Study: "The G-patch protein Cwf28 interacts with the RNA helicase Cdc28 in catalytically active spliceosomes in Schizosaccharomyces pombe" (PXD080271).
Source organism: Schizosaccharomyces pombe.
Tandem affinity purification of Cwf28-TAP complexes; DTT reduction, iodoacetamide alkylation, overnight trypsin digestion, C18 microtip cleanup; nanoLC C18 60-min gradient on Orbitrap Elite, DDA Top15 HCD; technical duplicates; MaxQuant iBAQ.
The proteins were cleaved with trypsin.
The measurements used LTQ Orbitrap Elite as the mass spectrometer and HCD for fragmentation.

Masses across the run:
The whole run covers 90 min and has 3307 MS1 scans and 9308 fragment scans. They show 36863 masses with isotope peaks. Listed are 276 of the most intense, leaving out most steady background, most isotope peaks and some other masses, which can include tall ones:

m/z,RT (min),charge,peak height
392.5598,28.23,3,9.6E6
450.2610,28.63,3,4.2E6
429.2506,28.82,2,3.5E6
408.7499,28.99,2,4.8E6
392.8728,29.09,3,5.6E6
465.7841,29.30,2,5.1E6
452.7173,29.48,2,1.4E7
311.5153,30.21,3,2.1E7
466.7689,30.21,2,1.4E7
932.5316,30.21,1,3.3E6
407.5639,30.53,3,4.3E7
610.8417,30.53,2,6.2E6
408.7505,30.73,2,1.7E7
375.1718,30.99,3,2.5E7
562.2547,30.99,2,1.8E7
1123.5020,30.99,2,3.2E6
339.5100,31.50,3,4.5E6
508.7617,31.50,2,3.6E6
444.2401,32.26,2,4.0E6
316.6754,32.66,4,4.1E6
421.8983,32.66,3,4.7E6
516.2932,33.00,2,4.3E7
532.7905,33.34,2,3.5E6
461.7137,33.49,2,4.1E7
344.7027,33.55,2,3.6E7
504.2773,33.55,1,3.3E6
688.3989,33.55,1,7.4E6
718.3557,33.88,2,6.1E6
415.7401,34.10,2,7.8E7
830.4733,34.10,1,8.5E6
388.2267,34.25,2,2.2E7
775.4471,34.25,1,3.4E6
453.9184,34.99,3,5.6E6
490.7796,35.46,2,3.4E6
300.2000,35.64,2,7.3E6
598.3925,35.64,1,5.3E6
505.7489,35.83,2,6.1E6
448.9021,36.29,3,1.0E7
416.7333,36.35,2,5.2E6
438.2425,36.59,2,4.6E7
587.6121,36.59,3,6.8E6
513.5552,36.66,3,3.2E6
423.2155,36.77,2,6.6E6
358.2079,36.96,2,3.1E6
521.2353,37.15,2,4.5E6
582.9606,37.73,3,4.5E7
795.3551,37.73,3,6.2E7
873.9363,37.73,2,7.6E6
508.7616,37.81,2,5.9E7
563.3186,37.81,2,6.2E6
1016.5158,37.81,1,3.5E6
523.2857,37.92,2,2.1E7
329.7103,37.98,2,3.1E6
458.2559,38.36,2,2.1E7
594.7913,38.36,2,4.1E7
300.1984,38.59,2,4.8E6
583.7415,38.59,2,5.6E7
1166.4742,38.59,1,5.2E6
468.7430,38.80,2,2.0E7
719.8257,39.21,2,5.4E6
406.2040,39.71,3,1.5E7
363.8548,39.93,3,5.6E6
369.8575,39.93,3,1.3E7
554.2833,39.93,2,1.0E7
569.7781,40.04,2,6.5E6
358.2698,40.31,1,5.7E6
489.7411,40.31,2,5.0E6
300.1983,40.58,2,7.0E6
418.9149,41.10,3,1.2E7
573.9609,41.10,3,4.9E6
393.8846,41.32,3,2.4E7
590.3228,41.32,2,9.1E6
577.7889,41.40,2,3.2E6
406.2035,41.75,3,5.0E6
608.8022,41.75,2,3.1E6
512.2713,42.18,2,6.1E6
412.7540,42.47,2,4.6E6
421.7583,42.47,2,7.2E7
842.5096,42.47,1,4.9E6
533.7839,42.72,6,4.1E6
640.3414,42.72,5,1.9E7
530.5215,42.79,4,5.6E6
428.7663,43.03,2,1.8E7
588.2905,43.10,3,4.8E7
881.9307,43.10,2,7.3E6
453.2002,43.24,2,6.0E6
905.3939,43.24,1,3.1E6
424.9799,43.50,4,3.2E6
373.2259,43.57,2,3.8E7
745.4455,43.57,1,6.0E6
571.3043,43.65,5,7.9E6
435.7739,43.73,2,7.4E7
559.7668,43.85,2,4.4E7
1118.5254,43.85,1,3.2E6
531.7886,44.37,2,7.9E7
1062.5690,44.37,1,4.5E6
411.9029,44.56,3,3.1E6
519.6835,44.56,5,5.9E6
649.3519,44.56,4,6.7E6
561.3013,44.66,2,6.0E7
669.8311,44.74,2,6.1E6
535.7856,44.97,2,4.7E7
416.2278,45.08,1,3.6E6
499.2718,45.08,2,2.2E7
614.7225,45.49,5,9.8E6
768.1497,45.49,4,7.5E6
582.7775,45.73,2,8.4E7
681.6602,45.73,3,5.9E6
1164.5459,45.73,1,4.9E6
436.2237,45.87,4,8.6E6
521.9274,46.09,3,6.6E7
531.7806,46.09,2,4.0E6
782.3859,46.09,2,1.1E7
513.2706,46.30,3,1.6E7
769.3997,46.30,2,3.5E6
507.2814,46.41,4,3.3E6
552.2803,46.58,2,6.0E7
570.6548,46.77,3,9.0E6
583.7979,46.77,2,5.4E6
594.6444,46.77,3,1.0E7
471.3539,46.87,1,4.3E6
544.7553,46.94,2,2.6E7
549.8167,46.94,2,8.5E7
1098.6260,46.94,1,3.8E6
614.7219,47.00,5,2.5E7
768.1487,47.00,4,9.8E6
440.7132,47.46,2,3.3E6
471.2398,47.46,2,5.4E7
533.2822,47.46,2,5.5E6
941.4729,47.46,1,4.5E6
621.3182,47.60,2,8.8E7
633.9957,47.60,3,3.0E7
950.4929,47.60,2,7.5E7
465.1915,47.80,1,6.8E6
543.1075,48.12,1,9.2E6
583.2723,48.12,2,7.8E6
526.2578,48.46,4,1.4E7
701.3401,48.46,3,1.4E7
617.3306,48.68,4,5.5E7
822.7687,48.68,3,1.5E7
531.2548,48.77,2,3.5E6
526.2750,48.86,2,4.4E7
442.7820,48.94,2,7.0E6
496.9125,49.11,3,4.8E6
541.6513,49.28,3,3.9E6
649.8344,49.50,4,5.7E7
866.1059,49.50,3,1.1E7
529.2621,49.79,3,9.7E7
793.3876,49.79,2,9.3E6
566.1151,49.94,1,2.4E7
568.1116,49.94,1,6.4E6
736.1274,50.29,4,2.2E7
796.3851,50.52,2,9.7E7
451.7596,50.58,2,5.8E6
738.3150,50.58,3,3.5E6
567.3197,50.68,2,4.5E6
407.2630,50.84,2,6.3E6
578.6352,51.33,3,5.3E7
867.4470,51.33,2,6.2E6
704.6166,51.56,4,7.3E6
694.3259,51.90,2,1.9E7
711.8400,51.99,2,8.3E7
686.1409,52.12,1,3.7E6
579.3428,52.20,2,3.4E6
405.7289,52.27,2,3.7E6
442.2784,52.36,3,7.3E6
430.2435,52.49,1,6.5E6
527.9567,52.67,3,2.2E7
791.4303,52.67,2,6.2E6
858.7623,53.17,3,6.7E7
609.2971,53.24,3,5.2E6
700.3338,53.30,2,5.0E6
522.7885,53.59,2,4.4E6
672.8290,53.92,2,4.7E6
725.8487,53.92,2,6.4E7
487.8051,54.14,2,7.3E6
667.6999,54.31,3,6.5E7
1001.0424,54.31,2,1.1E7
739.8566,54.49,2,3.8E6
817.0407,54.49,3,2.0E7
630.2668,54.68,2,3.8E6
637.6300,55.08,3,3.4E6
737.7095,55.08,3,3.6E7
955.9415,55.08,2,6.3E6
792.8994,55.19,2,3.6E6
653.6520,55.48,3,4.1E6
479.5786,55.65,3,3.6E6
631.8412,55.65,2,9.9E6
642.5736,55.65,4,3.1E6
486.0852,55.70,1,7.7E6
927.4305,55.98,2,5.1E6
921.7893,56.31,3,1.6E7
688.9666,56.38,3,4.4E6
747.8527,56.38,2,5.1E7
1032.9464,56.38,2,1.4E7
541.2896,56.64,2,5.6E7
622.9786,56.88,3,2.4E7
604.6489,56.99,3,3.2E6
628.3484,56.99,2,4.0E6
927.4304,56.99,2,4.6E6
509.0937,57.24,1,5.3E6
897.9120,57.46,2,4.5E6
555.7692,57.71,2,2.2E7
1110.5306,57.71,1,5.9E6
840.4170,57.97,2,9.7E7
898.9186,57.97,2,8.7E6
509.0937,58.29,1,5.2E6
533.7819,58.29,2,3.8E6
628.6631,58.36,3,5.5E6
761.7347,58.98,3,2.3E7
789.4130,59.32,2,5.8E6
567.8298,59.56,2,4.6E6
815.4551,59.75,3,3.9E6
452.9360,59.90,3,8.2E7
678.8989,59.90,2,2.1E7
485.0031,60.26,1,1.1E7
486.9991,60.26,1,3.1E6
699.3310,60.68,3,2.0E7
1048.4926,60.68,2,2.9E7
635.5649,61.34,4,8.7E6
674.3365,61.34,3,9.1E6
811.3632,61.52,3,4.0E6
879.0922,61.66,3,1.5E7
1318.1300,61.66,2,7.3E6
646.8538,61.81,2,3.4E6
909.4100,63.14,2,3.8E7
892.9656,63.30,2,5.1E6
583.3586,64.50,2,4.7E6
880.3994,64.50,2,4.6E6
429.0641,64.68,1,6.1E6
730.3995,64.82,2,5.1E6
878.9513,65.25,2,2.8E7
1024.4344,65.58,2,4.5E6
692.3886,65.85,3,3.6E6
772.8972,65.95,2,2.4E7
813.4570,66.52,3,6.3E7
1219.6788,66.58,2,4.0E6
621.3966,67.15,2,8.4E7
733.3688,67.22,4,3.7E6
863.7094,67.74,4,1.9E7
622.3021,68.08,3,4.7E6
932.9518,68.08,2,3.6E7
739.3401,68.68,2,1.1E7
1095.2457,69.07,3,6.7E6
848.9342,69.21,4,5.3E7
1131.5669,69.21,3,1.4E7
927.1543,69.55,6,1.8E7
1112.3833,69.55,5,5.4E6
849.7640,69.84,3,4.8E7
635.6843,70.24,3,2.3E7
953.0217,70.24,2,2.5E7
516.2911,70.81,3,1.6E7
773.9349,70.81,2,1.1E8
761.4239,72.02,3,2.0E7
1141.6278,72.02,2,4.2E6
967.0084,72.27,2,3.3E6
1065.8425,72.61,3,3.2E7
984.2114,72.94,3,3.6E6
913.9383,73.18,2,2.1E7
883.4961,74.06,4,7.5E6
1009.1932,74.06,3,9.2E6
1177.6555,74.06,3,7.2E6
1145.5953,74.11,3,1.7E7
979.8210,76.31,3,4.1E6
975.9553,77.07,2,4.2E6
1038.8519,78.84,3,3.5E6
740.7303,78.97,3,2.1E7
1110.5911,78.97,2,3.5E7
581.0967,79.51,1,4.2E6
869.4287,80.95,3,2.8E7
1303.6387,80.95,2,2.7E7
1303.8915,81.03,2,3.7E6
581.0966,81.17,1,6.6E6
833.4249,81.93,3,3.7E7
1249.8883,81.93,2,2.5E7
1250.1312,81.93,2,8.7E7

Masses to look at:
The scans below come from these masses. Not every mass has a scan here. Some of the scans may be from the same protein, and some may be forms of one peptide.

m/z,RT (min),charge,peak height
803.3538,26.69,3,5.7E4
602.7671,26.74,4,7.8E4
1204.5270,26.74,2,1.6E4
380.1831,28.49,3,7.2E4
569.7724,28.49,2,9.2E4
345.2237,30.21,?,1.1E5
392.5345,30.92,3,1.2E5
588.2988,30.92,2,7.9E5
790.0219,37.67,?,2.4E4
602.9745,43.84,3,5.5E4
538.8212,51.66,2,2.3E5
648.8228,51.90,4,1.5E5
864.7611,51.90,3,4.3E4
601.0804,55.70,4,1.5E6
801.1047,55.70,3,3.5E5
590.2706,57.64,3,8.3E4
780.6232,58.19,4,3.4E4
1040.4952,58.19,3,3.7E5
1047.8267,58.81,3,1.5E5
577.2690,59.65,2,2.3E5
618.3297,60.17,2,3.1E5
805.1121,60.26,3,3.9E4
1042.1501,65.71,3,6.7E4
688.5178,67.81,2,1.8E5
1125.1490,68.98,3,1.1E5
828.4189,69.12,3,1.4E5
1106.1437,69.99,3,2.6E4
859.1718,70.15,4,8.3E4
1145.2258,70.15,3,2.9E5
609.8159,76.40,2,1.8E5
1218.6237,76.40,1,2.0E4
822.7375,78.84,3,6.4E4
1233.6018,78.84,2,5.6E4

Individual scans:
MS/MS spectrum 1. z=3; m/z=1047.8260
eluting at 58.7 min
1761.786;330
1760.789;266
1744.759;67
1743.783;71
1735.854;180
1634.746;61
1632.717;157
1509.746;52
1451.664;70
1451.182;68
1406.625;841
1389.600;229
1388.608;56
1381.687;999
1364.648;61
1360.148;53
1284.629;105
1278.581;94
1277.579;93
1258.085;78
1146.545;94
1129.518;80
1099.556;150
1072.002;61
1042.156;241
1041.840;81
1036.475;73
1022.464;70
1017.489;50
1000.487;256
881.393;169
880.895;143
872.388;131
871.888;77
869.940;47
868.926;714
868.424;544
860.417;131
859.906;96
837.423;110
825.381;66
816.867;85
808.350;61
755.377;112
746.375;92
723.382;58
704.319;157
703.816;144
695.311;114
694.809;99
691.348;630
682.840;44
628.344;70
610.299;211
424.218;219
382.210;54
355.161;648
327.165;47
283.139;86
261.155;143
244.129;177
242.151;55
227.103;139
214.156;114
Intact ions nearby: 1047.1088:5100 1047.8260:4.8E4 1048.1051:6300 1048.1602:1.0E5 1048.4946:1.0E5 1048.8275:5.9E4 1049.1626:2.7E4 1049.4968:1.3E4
Annotation: 261.16 y2 | 424.22 y3 | 610.30 y4 | 723.38 y5 | 837.42 y6 | 1000.49 y7 | 1099.56 y8 | 1284.63 y10 | 1381.69 y11 | 691.35 y11^2 | 1509.75 y12 | 755.38 y12^2 | 1735.85 y14 | 868.42 y14^2 | 242.15 b2 | 628.34 b5 | 1017.49 b8 | 1146.55 b9 | 1277.58 b10 | 1406.63 b11 | 703.82 b11^2 | 1632.72 b13 | 816.87 b13^2 | 1760.79 b14 | 880.90 b14^2 | 244.13 y2-NH3 | 682.84 y11-NH3^2 | 859.91 y14-NH3^2 | 1129.52 b9-NH3 | 1388.61 b11-H2O | 1389.60 b11-NH3 | 694.81 b11-H2O^2 | 808.35 b13-NH3^2 | 871.89 b14-H2O^2 | 1258.09 b21-NH3^2 | 214.16 a2 | 1042.16 precursor-NH3^3 | 227.10 internal PE | 283.14 internal QPG | 355.16 internal PEQ | 382.21 internal PGQV | 695.31 b11-H2O^2 M+1 | 704.32 b11^2 M+1 | 868.93 y14^2 M+1 | 872.39 b14-H2O^2 M+1 | 881.39 b14^2 M+1 | 1278.58 b10 M+1 | 1761.79 b14 M+1
Ranking: {"QIETRPEYEMEPEQPGQVYNLWYNK": "99%"}

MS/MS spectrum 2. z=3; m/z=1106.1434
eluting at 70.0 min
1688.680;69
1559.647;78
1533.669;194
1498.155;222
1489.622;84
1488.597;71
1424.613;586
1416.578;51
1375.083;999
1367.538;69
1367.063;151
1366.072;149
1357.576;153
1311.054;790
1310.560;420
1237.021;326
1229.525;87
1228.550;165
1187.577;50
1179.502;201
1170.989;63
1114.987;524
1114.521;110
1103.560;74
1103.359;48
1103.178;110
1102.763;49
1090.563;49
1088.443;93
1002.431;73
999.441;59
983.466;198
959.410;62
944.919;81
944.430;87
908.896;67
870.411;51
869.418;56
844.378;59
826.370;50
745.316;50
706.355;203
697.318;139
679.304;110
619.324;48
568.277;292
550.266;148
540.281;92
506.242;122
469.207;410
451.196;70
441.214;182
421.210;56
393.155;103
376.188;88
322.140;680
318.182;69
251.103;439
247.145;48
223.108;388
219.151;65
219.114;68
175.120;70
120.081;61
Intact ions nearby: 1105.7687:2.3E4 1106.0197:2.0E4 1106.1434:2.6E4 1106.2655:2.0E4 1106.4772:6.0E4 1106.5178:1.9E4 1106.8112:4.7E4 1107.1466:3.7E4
Annotation: 175.12 y1 | 393.16 y3 | 506.24 y4 | 619.32 y5 | 706.36 y6 | 869.42 y7 | 983.47 y8 | 1114.52 y9 | 1228.55 y10 | 1357.58 y11 | 679.30 y11^2 | 1559.65 y13 | 1688.68 y14 | 908.90 y15^2 | 944.43 y16^2 | 1114.99 y19^2 | 1179.50 y20^2 | 1237.02 y21^2 | 1310.56 y22^2 | 1375.08 y23^2 | 1424.61 y24^2 | 1498.16 y25^2 | 1533.67 y26^2 | 251.10 b2 | 322.14 b3 | 469.21 b4 | 568.28 b5 | 697.32 b6 | 844.38 b7 | 959.41 b8 | 1088.44 b9 | 1170.99 y20-NH3^2 | 1366.07 y23-H2O^2 | 1489.62 y25-NH3^2 | 451.20 b4-H2O | 550.27 b5-H2O | 826.37 b7-H2O | 223.11 a2 | 441.21 a4 | 540.28 a5 | 219.11 internal AF | 219.15 internal FV-CO | 247.15 internal FV | 318.18 internal AFV | 376.19 internal FVE | 120.08 imm F | 1311.05 y22^2 M+1
Ranking: {"SYAFVEFDEPEDAKEAMENMNYSILCDR": "99%"}

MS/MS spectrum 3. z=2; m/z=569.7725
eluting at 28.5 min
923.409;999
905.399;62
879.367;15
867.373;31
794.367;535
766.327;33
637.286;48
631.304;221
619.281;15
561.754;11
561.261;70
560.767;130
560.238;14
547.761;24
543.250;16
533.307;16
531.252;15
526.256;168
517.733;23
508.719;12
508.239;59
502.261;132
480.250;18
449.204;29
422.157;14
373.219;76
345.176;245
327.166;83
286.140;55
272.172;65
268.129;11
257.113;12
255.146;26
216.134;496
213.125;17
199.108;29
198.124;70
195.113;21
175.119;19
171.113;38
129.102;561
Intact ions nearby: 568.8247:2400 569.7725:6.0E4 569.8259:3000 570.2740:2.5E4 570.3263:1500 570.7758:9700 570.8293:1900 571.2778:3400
Annotation: 175.12 y1 | 272.17 y2 | 373.22 y3 | 502.26 y4 | 631.30 y5 | 794.37 y6 | 923.41 y7 | 526.26 y8^2 | 216.13 b2 | 345.18 b3 | 508.24 b4 | 637.29 b5 | 766.33 b6 | 867.37 b7 | 255.15 y2-NH3 | 905.40 y7-H2O | 198.12 b2-H2O | 199.11 b2-NH3 | 327.17 b3-H2O | 560.77 precursor-H2O^2 | 561.26 precursor-NH3^2 | 422.16 internal EYE
Ranking: {"SKEYEETPR": "99%"}

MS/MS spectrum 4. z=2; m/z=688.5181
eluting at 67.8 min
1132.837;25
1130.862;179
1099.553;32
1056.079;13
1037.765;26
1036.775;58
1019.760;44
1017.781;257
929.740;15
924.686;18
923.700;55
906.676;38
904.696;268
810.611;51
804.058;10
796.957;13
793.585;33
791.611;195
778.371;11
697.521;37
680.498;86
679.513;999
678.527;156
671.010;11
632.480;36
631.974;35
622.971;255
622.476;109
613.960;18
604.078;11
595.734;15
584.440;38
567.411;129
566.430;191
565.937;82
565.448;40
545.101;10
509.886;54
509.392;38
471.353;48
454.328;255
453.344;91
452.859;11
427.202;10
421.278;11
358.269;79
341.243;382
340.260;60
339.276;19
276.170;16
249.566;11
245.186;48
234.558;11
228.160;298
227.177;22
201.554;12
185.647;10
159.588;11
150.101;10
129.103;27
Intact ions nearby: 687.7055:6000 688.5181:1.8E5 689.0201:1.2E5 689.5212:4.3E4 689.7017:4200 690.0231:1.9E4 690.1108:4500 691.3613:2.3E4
Annotation: nothing assigned
Ranking: unidentified

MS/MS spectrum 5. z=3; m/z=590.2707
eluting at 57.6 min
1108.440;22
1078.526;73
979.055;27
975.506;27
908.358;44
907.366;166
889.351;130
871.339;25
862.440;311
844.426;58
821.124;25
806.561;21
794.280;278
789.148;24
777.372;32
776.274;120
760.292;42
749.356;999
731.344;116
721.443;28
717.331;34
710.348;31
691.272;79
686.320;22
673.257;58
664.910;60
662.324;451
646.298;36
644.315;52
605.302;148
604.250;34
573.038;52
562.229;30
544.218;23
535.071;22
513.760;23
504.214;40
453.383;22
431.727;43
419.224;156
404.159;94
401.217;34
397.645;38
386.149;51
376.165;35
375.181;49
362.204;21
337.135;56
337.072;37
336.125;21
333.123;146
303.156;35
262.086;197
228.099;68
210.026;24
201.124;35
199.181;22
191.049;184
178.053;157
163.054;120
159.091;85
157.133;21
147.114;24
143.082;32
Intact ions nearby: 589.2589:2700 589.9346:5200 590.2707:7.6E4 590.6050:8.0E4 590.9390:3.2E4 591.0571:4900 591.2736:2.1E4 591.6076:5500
Annotation: nothing assigned
Ranking: no peptide assigned

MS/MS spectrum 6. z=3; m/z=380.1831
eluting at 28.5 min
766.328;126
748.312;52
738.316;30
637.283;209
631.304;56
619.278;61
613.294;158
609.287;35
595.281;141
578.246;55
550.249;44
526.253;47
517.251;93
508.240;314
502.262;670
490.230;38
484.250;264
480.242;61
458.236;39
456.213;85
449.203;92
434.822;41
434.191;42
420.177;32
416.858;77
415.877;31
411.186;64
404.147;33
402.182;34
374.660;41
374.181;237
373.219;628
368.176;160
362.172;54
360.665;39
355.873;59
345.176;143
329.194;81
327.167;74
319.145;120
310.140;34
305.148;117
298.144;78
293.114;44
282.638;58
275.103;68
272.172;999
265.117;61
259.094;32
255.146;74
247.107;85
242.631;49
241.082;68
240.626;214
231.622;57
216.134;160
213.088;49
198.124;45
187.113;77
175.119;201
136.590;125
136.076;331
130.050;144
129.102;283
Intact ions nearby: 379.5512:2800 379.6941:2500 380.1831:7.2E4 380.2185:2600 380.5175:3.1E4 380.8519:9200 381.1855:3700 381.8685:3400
Same neutral mass as scan 3, in a different charge state and at about the same time. The peaks in common include that scan's b5, b6, y1, y2, y3, y4, y5 and y8^2.
Annotation: 175.12 y1 | 272.17 y2 | 136.59 y2^2 | 373.22 y3 | 187.11 y3^2 | 502.26 y4 | 631.30 y5 | 526.25 y8^2 | 216.13 b2 | 345.18 b3 | 508.24 b4 | 637.28 b5 | 319.15 b5^2 | 766.33 b6 | 434.19 b7^2 | 255.15 y2-NH3 | 484.25 y4-H2O | 242.63 y4-H2O^2 | 613.29 y5-H2O | 517.25 y8-H2O^2 | 198.12 b2-H2O | 327.17 b3-H2O | 490.23 b4-H2O | 619.28 b5-H2O | 310.14 b5-H2O^2 | 748.31 b6-H2O | 374.66 b6-H2O^2 | 480.24 a4 | 609.29 a5 | 374.18 precursor-H2O^3 | 241.08 internal EE-H2O | 259.09 internal EE | 265.12 internal EY-CO | 275.10 internal EY-H2O | 293.11 internal EY | 550.25 internal KEYE | 136.08 imm Y
Ranking: {"SKEYEETPR": "99%"}

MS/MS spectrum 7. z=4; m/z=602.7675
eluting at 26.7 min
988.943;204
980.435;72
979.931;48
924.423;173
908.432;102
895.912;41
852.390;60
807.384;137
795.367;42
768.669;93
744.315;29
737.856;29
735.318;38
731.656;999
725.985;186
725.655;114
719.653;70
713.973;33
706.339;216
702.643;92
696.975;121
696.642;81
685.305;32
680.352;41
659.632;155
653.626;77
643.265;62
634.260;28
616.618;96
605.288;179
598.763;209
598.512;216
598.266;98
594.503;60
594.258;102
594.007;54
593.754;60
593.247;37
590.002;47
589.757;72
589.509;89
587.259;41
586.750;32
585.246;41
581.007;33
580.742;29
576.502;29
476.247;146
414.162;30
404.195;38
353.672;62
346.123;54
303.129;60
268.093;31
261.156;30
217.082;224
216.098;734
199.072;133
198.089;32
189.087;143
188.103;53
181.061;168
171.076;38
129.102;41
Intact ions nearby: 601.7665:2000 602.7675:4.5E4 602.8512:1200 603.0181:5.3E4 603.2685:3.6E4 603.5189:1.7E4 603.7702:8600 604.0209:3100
Annotation: 261.16 y2 | 476.25 y4 | 605.29 y5 | 706.34 y6 | 353.67 y6^2 | 807.38 y7 | 404.20 y7^2 | 908.43 y8 | 680.35 y12^2 | 737.86 y13^2 | 795.37 y14^2 | 852.39 y15^2 | 895.91 y16^2 | 924.42 y17^2 | 616.62 y17^3 | 988.94 y18^2 | 659.63 y18^3 | 702.64 y19^3 | 731.66 y20^3 | 581.01 y21^4 | 216.10 b2 | 303.13 b3 | 129.10 y1-H2O | 979.93 y18-H2O^2 | 980.44 y18-NH3^2 | 198.09 b2-H2O | 199.07 b2-NH3 | 414.16 b4-H2O | 188.10 a2 | 598.27 precursor-H2O^4 | 598.51 precursor-NH3^4 | 189.09 internal SE-CO | 217.08 internal SE | 346.12 internal SEE | 598.76 precursor-NH3^4 M+1
Ranking: {"SQSEEGSNDDHKSVTTTESQNK": "99%"}

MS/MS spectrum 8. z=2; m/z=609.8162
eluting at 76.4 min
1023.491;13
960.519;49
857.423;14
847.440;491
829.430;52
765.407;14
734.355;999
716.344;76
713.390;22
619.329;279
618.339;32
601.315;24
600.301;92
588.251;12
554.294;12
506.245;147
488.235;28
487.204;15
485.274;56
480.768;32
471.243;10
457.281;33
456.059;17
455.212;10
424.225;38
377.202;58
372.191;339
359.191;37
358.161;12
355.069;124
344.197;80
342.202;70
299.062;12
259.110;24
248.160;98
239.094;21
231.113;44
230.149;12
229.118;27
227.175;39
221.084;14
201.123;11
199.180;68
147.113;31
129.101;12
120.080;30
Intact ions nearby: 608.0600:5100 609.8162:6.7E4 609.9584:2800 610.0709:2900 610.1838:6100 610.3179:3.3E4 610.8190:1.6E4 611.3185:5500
Annotation: 147.11 y1 | 248.16 y2 | 377.20 y3 | 506.25 y4 | 619.33 y5 | 734.36 y6 | 847.44 y7 | 424.23 y7^2 | 960.52 y8 | 480.77 y8^2 | 554.29 y9^2 | 259.11 b2 | 372.19 b3 | 485.27 b4 | 600.30 b5 | 713.39 b6 | 129.10 y1-H2O | 230.15 y2-H2O | 359.19 y3-H2O | 488.24 y4-H2O | 601.32 y5-H2O | 716.34 y6-H2O | 829.43 y7-H2O | 231.11 a2 | 344.20 a3 | 457.28 a4 | 199.18 internal LL-CO | 201.12 internal LD-CO | 227.18 internal LL | 229.12 internal LD | 342.20 internal LLD | 358.16 internal DLE | 471.24 internal LDLE | 487.20 internal DLEE | 120.08 imm F
Ranking: {"[-17.0265]-QFLLDLEETK": "99%"}

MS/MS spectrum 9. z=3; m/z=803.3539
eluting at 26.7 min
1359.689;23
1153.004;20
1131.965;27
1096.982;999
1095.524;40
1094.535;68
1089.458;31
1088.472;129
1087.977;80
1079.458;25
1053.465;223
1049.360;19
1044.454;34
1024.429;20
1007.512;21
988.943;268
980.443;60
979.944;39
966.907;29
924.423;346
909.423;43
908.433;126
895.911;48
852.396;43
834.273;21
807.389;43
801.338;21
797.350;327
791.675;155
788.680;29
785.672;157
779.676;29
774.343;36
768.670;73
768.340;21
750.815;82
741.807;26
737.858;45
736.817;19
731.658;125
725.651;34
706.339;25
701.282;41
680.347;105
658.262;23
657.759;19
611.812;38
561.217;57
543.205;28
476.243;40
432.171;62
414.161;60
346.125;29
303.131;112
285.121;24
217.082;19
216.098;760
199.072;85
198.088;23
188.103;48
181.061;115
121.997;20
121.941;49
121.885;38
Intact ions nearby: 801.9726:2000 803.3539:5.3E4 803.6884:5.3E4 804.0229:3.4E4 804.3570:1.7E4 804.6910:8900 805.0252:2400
Same neutral mass as scan 7, at another charge and at about the same time. Shared peaks include that scan's y8, y12^2, y13^2, y15^2, y16^2, y17^2, y18^2 and y20^3.
Annotation: 476.24 y4 | 706.34 y6 | 807.39 y7 | 908.43 y8 | 1094.54 y10 | 611.81 y11^2 | 1359.69 y12 | 680.35 y12^2 | 737.86 y13^2 | 852.40 y15^2 | 895.91 y16^2 | 924.42 y17^2 | 988.94 y18^2 | 1053.47 y19^2 | 1096.98 y20^2 | 731.66 y20^3 | 774.34 y21^3 | 216.10 b2 | 303.13 b3 | 432.17 b4 | 561.22 b5 | 1049.36 b10 | 657.76 b12^2 | 701.28 b13^2 | 750.82 b14^2 | 801.34 b15^2 | 966.91 b18^2 | 979.94 y18-H2O^2 | 1044.45 y19-H2O^2 | 1087.98 y20-H2O^2 | 1088.47 y20-NH3^2 | 198.09 b2-H2O | 199.07 b2-NH3 | 285.12 b3-H2O | 414.16 b4-H2O | 543.21 b5-H2O | 741.81 b14-H2O^2 | 188.10 a2 | 797.35 precursor-H2O^3 | 217.08 internal SE | 346.13 internal SEE | 658.26 b12^2 M+1 | 980.44 y18-H2O^2 M+1
Ranking: {"SQSEEGSNDDHKSVTTTESQNK": "99%"}

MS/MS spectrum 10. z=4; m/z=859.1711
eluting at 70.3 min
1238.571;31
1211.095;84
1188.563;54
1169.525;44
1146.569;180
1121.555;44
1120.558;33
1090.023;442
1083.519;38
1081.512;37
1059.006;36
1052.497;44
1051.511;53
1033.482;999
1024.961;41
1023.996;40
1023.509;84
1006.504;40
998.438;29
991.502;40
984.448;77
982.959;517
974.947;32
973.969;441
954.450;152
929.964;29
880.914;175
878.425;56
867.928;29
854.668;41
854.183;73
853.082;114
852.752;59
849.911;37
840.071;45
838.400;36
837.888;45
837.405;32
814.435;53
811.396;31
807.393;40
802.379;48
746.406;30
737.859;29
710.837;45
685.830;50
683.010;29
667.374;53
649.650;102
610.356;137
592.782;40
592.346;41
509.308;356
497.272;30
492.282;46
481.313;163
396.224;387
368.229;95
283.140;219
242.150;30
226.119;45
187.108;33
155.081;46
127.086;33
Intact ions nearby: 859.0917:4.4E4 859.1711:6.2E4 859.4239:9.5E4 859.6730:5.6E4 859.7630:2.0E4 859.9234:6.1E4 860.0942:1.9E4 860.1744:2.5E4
Annotation: 1169.53 y10 | 811.40 y14^2 | 867.93 y15^2 | 973.97 y17^2 | 649.65 y17^3 | 1023.51 y18^2 | 1059.01 y19^2 | 1238.57 y22^2 | 187.11 b2 | 838.40 y7-H2O | 802.38 y14-H2O^2 | 854.67 precursor-H2O^4
Ranking: {"VSPANFALSAEETAVPDIAMLHPESADFQTFK": "90%"}

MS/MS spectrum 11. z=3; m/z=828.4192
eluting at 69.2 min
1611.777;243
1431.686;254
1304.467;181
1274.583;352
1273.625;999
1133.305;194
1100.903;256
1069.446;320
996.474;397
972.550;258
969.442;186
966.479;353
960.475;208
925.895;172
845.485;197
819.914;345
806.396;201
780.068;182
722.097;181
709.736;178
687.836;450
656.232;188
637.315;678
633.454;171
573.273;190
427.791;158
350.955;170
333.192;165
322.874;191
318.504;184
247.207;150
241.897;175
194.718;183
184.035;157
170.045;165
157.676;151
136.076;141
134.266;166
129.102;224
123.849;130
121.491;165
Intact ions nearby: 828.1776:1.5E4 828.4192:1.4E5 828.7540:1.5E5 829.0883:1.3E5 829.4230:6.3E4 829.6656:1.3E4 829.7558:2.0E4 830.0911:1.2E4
Annotation: 1273.63 y11 | 637.32 y11^2 | 687.84 y12^2 | 996.47 b9 | 136.08 imm Y
Ranking: {"QNYTLYVGGITPTDDIEEIVSR": "60%"}

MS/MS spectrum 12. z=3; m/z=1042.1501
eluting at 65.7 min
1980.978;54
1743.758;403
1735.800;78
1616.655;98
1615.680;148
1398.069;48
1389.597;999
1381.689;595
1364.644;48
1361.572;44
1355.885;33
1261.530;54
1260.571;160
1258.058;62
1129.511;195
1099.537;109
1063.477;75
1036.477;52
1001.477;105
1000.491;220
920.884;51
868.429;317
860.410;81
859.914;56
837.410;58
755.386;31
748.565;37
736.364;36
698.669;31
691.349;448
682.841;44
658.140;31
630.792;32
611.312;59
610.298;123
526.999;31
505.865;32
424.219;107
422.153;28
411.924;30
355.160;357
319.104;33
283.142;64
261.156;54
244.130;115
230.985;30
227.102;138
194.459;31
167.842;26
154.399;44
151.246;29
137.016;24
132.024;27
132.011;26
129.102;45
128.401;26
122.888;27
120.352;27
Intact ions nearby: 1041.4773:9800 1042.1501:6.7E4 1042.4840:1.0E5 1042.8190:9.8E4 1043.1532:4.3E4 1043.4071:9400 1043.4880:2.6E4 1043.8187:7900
Against scan 1, this peptide measures about 17.03 Da lighter. Recurring here: scan 1's y2, y3, y4, y8, y11, y11^2, y12^2 and y14^2. Shifted by that mass: that scan's b5 to 611.31, b9 to 1129.51, b10 to 1260.57, b11 to 1389.60, b13 to 1615.68.
Annotation: 261.16 y2 | 424.22 y3 | 610.30 y4 | 1099.54 y8 | 1381.69 y11 | 691.35 y11^2 | 755.39 y12^2 | 868.43 y14^2 | 611.31 b5 | 837.41 b7 | 1000.49 b8 | 1129.51 b9 | 1260.57 b10 | 630.79 b10^2 | 1389.60 b11 | 1615.68 b13 | 1743.76 b14 | 1258.06 b21^2 | 129.10 y1-H2O | 244.13 y2-NH3 | 1364.64 y11-NH3 | 682.84 y11-NH3^2 | 859.91 y14-NH3^2 | 1036.48 precursor-NH3^3 | 227.10 internal PE | 283.14 internal QPG | 355.16 internal PEQ | 422.15 internal EYE | 860.41 y14-NH3^2 M+1
Ranking: {"[-17.0265]-QIETRPEYEMEPEQPGQVYNLWYNK": "99%"}

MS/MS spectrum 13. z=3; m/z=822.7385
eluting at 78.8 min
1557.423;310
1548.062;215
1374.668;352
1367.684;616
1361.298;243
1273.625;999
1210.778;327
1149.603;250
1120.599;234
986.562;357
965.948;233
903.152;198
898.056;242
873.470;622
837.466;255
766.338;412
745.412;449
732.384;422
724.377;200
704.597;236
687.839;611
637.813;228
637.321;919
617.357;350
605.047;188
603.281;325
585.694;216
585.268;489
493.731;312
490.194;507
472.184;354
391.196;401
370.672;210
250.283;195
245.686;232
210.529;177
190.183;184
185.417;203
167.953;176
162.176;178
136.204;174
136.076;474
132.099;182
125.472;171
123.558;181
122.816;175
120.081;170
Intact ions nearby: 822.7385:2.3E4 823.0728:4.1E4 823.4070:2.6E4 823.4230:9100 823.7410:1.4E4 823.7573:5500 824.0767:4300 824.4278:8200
Annotation: 732.38 y6 | 1273.63 y11 | 637.32 y11^2 | 1374.67 y12 | 687.84 y12^2 | 490.19 b4 | 603.28 b5 | 766.34 b6 | 472.18 b4-H2O | 585.27 b5-H2O | 136.08 imm Y
Ranking: {"[-17.0265]-QNYTLYVGGITPTDDIEEIVSR": "90%"}

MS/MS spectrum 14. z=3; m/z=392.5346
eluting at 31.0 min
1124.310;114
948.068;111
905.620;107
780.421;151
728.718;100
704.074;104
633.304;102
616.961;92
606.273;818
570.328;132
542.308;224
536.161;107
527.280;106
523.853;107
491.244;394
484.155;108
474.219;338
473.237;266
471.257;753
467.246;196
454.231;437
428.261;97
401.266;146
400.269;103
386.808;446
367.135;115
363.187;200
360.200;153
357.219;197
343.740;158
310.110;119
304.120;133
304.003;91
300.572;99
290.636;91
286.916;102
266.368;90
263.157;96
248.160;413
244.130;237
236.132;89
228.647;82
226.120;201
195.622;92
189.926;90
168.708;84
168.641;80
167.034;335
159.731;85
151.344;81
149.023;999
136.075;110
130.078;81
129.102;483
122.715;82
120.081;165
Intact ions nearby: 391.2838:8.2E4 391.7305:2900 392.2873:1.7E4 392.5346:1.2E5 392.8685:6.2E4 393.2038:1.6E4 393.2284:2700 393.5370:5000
Annotation: 248.16 y2 | 363.19 y3 | 491.24 y4 | 606.27 y5 | 244.13 b2 | 357.22 b3 | 471.26 b4 | 236.13 b4^2 | 570.33 b5 | 129.10 y1-H2O | 473.24 y4-H2O | 474.22 y4-NH3 | 226.12 b2-H2O | 454.23 b4-NH3
Ranking: {"DKINVDQDTK": "99%"}

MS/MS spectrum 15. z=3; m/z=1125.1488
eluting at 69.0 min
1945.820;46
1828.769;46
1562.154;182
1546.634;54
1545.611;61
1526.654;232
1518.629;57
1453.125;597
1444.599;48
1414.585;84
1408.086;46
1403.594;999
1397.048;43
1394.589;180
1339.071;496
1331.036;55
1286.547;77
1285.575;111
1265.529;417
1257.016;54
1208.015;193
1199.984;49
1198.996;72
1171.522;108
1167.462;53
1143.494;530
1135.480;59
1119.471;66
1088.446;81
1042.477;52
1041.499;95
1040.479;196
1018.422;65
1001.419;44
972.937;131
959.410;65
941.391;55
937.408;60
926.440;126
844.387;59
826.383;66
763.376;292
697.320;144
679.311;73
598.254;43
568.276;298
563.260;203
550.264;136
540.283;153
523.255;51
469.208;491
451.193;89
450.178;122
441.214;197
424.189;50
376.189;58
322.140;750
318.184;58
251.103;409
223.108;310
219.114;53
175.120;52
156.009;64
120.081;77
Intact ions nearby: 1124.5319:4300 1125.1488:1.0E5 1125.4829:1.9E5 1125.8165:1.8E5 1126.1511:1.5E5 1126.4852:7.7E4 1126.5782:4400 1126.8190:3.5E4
Compared with scan 2, the neutral mass is about 57.02 Da heavier. Shared peaks include scan 2's b3, b4, b5, b6, b7, b8, b9 and y1. Moved by the same mass: that scan's y3 to 450.18, y4 to 563.26, y6 to 763.38, y7 to 926.44, y8 to 1040.48.
Annotation: 175.12 y1 | 450.18 y3 | 563.26 y4 | 763.38 y6 | 926.44 y7 | 1040.48 y8 | 1171.52 y9 | 1285.58 y10 | 1414.59 y11 | 937.41 y15^2 | 972.94 y16^2 | 1143.49 y19^2 | 1208.02 y20^2 | 1265.53 y21^2 | 1339.07 y22^2 | 1403.59 y23^2 | 1453.13 y24^2 | 1526.65 y25^2 | 1562.15 y26^2 | 251.10 b2 | 322.14 b3 | 469.21 b4 | 568.28 b5 | 697.32 b6 | 844.39 b7 | 959.41 b8 | 1088.45 b9 | 1828.77 b16 | 1167.46 b20^2 | 1199.00 y20-H2O^2 | 1257.02 y21-NH3^2 | 1394.59 y23-H2O^2 | 1444.60 y24-NH3^2 | 451.19 b4-H2O | 550.26 b5-H2O | 679.31 b6-H2O | 826.38 b7-H2O | 941.39 b8-H2O | 223.11 a2 | 441.21 a4 | 540.28 a5 | 1119.47 precursor-NH3^3 | 219.11 internal AF | 376.19 internal FVE | 523.26 internal FVEF | 120.08 imm F
Ranking: {"SYAFVEFDEPEDAKEAMENMNYSILC[+57.0215]DR": "99%"}

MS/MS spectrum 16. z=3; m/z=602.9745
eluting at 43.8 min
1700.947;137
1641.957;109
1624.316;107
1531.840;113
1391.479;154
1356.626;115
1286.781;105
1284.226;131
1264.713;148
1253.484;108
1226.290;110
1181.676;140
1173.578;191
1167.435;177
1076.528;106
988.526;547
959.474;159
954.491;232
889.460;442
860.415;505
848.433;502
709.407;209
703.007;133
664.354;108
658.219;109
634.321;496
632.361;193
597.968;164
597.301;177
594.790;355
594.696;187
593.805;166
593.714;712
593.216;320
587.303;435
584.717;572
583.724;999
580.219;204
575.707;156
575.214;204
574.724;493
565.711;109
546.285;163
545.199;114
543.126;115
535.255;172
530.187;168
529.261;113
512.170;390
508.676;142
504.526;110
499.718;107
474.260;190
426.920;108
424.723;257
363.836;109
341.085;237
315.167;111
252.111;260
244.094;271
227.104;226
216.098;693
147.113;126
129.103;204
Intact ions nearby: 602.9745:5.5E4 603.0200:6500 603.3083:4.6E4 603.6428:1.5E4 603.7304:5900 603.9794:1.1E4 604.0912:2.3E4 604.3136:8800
Annotation: 147.11 y1 | 632.36 y5 | 848.43 y7 | 424.72 y7^2 | 474.26 y8^2 | 1076.53 y9 | 1173.58 y10 | 587.30 y10^2 | 535.26 b4 | 634.32 b5 | 860.42 b7 | 959.47 b8 | 129.10 y1-H2O | 227.10 b2-NH3 | 597.30 precursor-NH3^3
Ranking: {"KDQYVPEVSELEKDK": "99%"}

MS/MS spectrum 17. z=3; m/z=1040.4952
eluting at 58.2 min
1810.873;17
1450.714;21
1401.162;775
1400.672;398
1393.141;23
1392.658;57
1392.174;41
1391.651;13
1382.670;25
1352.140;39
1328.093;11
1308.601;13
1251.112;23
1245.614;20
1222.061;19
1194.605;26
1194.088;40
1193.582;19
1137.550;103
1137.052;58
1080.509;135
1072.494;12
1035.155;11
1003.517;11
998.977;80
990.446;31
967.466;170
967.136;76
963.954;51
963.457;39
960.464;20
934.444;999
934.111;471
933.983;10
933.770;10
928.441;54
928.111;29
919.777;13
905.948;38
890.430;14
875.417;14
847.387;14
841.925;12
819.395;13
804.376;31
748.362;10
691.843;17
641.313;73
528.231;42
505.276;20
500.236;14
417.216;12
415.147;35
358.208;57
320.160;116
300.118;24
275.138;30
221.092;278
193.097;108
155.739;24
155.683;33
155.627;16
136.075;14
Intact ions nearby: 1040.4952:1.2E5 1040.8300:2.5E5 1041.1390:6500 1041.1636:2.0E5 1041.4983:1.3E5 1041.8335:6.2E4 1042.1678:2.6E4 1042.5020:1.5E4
Annotation: 358.21 y3 | 505.28 y4 | 748.36 y6 | 819.40 y7 | 890.43 y8 | 1003.52 y9 | 1245.61 y11 | 1382.67 y12 | 691.84 y12^2 | 841.93 y15^2 | 1810.87 y17 | 905.95 y17^2 | 963.46 y18^2 | 998.98 y19^2 | 1080.51 y20^2 | 1137.05 y21^2 | 1193.58 y22^2 | 1251.11 y23^2 | 1308.60 y24^2 | 1352.14 y25^2 | 1400.67 y26^2 | 934.11 y26^3 | 967.14 y27^3 | 221.09 b2 | 320.16 b3 | 417.22 b4 | 847.39 b8 | 960.46 b9 | 990.45 y19-NH3^2 | 1391.65 y26-H2O^2 | 1392.17 y26-NH3^2 | 193.10 a2 | 300.12 internal PSD | 415.15 internal PSDD | 528.23 internal PSDDL | 641.31 internal PSDDLL | 136.08 imm Y | 934.44 y26^3 M+1 | 963.95 y18^2 M+1 | 967.47 y27^3 M+1 | 1137.55 y21^2 M+1 | 1194.09 y22^2 M+1 | 1401.16 y26^2 M+1
Ranking: {"GYVPSDDLLYADGANSVHNQLAANEFPNK": "99%"}

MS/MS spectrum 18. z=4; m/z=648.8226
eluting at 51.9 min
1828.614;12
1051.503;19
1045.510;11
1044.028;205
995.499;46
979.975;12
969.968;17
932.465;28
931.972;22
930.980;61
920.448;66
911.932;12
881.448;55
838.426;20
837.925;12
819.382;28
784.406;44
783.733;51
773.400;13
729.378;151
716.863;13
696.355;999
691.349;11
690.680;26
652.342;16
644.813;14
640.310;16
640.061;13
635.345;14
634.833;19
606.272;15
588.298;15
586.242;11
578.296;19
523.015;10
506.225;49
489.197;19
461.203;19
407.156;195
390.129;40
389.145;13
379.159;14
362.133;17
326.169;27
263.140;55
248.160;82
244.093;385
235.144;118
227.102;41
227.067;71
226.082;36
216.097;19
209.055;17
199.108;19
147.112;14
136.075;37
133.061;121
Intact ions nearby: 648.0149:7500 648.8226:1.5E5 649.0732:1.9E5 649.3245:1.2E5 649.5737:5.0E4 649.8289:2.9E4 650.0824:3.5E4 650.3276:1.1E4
Annotation: 147.11 y1 | 248.16 y2 | 606.27 y5 | 819.38 y7 | 932.47 y8 | 588.30 y10^2 | 652.34 y11^2 | 716.86 y12^2 | 773.40 y13^2 | 837.93 y14^2 | 881.45 y15^2 | 930.98 y16^2 | 995.50 y17^2 | 1044.03 y18^2 | 696.36 y18^3 | 729.38 y19^3 | 783.73 y20^3 | 244.09 b2 | 407.16 b3 | 506.23 b4 | 226.08 b2-H2O | 227.07 b2-NH3 | 389.15 b3-H2O | 390.13 b3-NH3 | 489.20 b4-NH3 | 586.24 b5-NH3 | 216.10 a2 | 379.16 a3 | 199.11 internal PE-CO | 227.10 internal PE | 235.14 internal YV-CO | 263.14 internal YV | 326.17 internal VPE | 136.08 imm Y | 838.43 y14^2 M+1
Ranking: {"DQYVPEVSELEKDKINVDQDTK": "99%"}

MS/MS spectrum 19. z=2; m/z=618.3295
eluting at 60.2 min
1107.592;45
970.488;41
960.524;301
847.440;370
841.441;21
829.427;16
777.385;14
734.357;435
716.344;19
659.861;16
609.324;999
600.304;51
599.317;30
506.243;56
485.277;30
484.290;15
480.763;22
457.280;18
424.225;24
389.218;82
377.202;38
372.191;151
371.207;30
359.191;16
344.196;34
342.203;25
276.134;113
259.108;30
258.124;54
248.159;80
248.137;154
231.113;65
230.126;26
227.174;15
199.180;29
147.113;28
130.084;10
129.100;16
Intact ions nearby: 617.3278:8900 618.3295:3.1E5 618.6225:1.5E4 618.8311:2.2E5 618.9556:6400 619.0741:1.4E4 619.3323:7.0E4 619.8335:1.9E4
Against scan 8, this peptide measures about 17.03 Da heavier. The peaks in common include scan 8's y2, y3, y4, y6, y7, y7^2, y8 and y8^2. Shifted by that mass: that scan's b2 to 276.13, b3 to 389.22.
Annotation: 147.11 y1 | 248.16 y2 | 377.20 y3 | 506.24 y4 | 734.36 y6 | 847.44 y7 | 424.23 y7^2 | 960.52 y8 | 480.76 y8^2 | 1107.59 y9 | 276.13 b2 | 389.22 b3 | 130.08 y1-NH3 | 359.19 y3-H2O | 716.34 y6-H2O | 829.43 y7-H2O | 258.12 b2-H2O | 259.11 b2-NH3 | 371.21 b3-H2O | 372.19 b3-NH3 | 484.29 b4-H2O | 485.28 b4-NH3 | 599.32 b5-H2O | 600.30 b5-NH3 | 841.44 b7-H2O | 970.49 b8-H2O | 248.14 a2 | 609.32 precursor-H2O^2 | 199.18 internal LL-CO | 227.17 internal LL | 342.20 internal LLD
Ranking: {"QFLLDLEETK": "99%"}

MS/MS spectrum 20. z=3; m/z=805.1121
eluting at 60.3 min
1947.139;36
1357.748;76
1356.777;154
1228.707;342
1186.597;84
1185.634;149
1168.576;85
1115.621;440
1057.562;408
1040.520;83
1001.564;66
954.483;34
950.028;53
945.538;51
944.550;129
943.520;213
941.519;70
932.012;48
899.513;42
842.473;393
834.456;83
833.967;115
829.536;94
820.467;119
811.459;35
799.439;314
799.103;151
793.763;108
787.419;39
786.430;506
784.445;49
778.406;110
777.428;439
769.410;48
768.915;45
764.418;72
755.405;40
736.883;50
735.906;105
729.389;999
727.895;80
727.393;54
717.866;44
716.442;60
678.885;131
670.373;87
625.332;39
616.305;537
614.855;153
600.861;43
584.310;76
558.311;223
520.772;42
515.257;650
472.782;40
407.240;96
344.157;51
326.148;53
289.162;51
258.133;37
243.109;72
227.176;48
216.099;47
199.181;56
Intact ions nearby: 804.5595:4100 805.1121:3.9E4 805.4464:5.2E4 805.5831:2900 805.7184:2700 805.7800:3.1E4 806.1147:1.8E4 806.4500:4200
Annotation: 289.16 y2 | 515.26 y4 | 258.13 y4^2 | 616.31 y5 | 729.39 y6 | 842.47 y7 | 943.52 y8 | 1057.56 y9 | 407.24 b4 | 716.44 b7 | 829.54 b8 | 944.55 b9 | 472.78 b9^2 | 1115.62 b11 | 558.31 b11^2 | 1228.71 b12 | 614.86 b12^2 | 678.89 b13^2 | 735.91 b14^2 | 786.43 b15^2 | 899.51 b17^2 | 520.77 y9-NH3^2 | 584.31 y10-H2O^2 | 670.37 b13-NH3^2 | 727.39 b14-NH3^2 | 777.43 b15-H2O^2 | 833.97 b16-H2O^2 | 834.46 b16-NH3^2 | 941.52 b18-NH3^2 | 799.10 precursor-H2O^3 | 799.44 precursor-NH3^3 | 199.18 internal LL-CO | 216.10 internal NT | 227.18 internal LL | 243.11 internal QN | 326.15 internal QNT-H2O | 344.16 internal QNT | 727.90 b14-NH3^2 M+1
Ranking: {"VGIHPVLLDGNIQNTILTPENR": "99%"}

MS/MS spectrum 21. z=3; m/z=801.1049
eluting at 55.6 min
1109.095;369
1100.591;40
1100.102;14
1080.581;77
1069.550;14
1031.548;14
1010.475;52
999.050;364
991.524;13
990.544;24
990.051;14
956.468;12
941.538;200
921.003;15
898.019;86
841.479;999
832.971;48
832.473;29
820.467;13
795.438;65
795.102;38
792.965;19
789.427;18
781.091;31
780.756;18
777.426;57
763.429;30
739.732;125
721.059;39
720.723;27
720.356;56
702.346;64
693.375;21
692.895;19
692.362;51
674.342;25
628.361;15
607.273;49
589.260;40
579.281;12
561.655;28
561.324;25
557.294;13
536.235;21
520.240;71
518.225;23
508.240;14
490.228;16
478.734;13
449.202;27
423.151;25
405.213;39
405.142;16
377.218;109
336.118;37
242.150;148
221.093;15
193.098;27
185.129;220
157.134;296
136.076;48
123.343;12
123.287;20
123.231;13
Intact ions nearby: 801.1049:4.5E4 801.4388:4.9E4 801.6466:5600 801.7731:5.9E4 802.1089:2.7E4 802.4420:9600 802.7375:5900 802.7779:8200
Annotation: 692.90 y12^2 | 841.48 y15^2 | 898.02 y16^2 | 941.54 y17^2 | 999.05 y18^2 | 1080.58 y19^2 | 720.72 y19^3 | 1109.10 y20^2 | 739.73 y20^3 | 777.43 y21^3 | 185.13 b2 | 242.15 b3 | 405.21 b4 | 520.24 b5 | 607.27 b6 | 720.36 b7 | 832.47 y15-H2O^2 | 832.97 y15-NH3^2 | 990.05 y18-H2O^2 | 990.54 y18-NH3^2 | 589.26 b6-H2O | 702.35 b7-H2O | 157.13 a2 | 377.22 a4 | 579.28 a6 | 692.36 a7 | 795.10 precursor-H2O^3 | 193.10 internal GY-CO | 221.09 internal GY | 336.12 internal GYD | 423.15 internal GYDS | 449.20 internal LGYD | 136.08 imm Y | 721.06 y19^3 M+1 | 795.44 precursor-H2O^3 M+1
Ranking: {"ALGYDSIPTVVVAASRPERPFR": "90%"}

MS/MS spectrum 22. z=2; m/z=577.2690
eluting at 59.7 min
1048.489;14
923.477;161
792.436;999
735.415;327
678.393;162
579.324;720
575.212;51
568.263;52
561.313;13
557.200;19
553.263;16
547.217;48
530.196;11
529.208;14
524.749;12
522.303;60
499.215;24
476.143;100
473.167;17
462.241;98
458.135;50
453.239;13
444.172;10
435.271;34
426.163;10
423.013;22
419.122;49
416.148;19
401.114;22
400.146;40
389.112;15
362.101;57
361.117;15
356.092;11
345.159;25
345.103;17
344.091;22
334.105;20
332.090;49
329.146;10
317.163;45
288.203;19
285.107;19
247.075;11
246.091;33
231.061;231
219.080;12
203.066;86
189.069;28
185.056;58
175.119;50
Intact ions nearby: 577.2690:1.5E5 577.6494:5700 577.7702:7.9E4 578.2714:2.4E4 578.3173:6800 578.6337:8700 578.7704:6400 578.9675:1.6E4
Annotation: 175.12 y1 | 288.20 y2 | 435.27 y3 | 522.30 y4 | 579.32 y5 | 678.39 y6 | 735.42 y7 | 792.44 y8 | 923.48 y9 | 462.24 y9^2 | 231.06 b2 | 362.10 b3 | 419.12 b4 | 476.14 b5 | 575.21 b6 | 561.31 y5-H2O | 453.24 y9-H2O^2 | 344.09 b3-H2O | 401.11 b4-H2O | 458.14 b5-H2O | 557.20 b6-H2O | 203.07 a2 | 334.11 a3 | 547.22 a6 | 568.26 precursor-H2O^2 | 189.07 internal MG | 219.08 internal DM-CO | 246.09 internal MGG | 247.08 internal DM | 345.16 internal MGGV | 361.12 internal DMGG
Ranking: {"DDMGGVGSFLR": "99%"}

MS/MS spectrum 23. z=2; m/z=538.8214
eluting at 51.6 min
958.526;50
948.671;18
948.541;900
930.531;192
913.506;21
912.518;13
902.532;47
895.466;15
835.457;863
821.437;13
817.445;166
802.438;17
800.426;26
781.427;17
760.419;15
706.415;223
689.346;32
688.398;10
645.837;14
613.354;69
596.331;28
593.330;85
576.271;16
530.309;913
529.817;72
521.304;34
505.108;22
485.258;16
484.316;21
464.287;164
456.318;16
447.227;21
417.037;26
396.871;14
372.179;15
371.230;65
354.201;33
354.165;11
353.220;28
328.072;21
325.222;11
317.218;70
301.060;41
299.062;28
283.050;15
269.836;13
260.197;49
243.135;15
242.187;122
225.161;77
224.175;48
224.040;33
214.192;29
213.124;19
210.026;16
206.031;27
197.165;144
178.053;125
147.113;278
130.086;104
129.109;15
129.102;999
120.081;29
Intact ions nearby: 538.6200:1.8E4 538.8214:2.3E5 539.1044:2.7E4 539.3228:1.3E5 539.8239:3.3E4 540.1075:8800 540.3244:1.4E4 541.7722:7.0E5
Annotation: 147.11 y1 | 260.20 y2 | 317.22 y3 | 464.29 y4 | 593.33 y5 | 706.42 y6 | 835.46 y7 | 948.54 y8 | 242.19 b2 | 371.23 b3 | 484.32 b4 | 613.35 b5 | 760.42 b6 | 817.45 b7 | 930.53 b8 | 129.10 y1-H2O | 130.09 y1-NH3 | 688.40 y6-H2O | 224.18 b2-H2O | 225.16 b2-NH3 | 353.22 b3-H2O | 354.20 b3-NH3 | 596.33 b5-NH3 | 800.43 b7-NH3 | 912.52 b8-H2O | 913.51 b8-NH3 | 214.19 a2 | 456.32 a4 | 902.53 a8 | 529.82 precursor-H2O^2 | 530.31 precursor-NH3^2 | 243.14 internal LE | 354.17 internal ELE-H2O | 372.18 internal ELE | 447.23 internal LEFG | 485.26 internal LELE | 120.08 imm F
Ranking: {"KLELEFGLK": "99%"}

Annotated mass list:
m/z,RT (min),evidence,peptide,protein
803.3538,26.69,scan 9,SQSEEGSNDDHKSVTTTESQNK,cwf2
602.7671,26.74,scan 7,SQSEEGSNDDHKSVTTTESQNK,cwf2
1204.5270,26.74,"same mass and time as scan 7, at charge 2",SQSEEGSNDDHKSVTTTESQNK,cwf2
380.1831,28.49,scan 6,SKEYEETPR,cwf2
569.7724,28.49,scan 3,SKEYEETPR,cwf2
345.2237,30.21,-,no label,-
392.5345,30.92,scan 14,DKINVDQDTK,rps1702
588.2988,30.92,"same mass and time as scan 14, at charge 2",DKINVDQDTK,rps1702
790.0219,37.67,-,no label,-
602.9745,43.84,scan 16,KDQYVPEVSELEKDK,rps1702
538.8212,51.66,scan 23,KLELEFGLK,cwf2
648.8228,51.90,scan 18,DQYVPEVSELEKDKINVDQDTK,rps1702
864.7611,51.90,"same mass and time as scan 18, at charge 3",DQYVPEVSELEKDKINVDQDTK,rps1702
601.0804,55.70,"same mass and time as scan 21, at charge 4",ALGYDSIPTVVVAASRPERPFR,rps1702
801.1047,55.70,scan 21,ALGYDSIPTVVVAASRPERPFR,rps1702
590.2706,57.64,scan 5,no label,-
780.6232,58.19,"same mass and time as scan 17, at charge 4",GYVPSDDLLYADGANSVHNQLAANEFPNK,cwf2
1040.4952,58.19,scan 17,GYVPSDDLLYADGANSVHNQLAANEFPNK,cwf2
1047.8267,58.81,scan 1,QIETRPEYEMEPEQPGQVYNLWYNK,cwf2
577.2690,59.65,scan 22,DDMGGVGSFLR,cwf2
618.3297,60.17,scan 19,QFLLDLEETK,cwf2
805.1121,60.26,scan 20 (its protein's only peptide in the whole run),VGIHPVLLDGNIQNTILTPENR,prp3 (rests on one peptide)
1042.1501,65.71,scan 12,[-17.0265]-QIETRPEYEMEPEQPGQVYNLWYNK,cwf2
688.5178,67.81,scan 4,no label,-
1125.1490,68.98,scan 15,SYAFVEFDEPEDAKEAMENMNYSILC[+57.0215]DR,SPBC428.12c
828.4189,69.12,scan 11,QNYTLYVGGITPTDDIEEIVSR (uncertain),"cwf2, if the peptide is right"
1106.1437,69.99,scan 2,SYAFVEFDEPEDAKEAMENMNYSILCDR,SPBC428.12c
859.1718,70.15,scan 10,VSPANFALSAEETAVPDIAMLHPESADFQTFK,SPBC428.12c
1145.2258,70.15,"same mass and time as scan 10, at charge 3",VSPANFALSAEETAVPDIAMLHPESADFQTFK,SPBC428.12c
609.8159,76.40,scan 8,[-17.0265]-QFLLDLEETK,cwf2
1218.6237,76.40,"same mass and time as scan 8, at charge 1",[-17.0265]-QFLLDLEETK,cwf2
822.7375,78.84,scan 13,[-17.0265]-QNYTLYVGGITPTDDIEEIVSR,cwf2
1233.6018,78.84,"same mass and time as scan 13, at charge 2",[-17.0265]-QNYTLYVGGITPTDDIEEIVSR,cwf2

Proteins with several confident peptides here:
- Scans 1, 3, 6, 7, 8, 9, 12, 13, 17, 19, 22 and 23: 8 peptides of Pre-mRNA-splicing factor cwf2 (cwf2, P87126). These scans cover residues 30-38, 53-77, 161-193, 277-286 and 296-355 of its 388 residues. Scan 11 may belong here too.
- Scans 2, 10 and 15: 2 peptides of Uncharacterized RNA-binding protein C428.12c (SPBC428.12c, O94359). These scans cover residues 47-74 and 78-109 of its 116 residues.
- Scans 14, 16, 18 and 21: 4 peptides of Small ribosomal subunit protein eS17B (rps1702, Q9P7J6). These scans cover residues 81-103 and 108-129 of its 132 residues.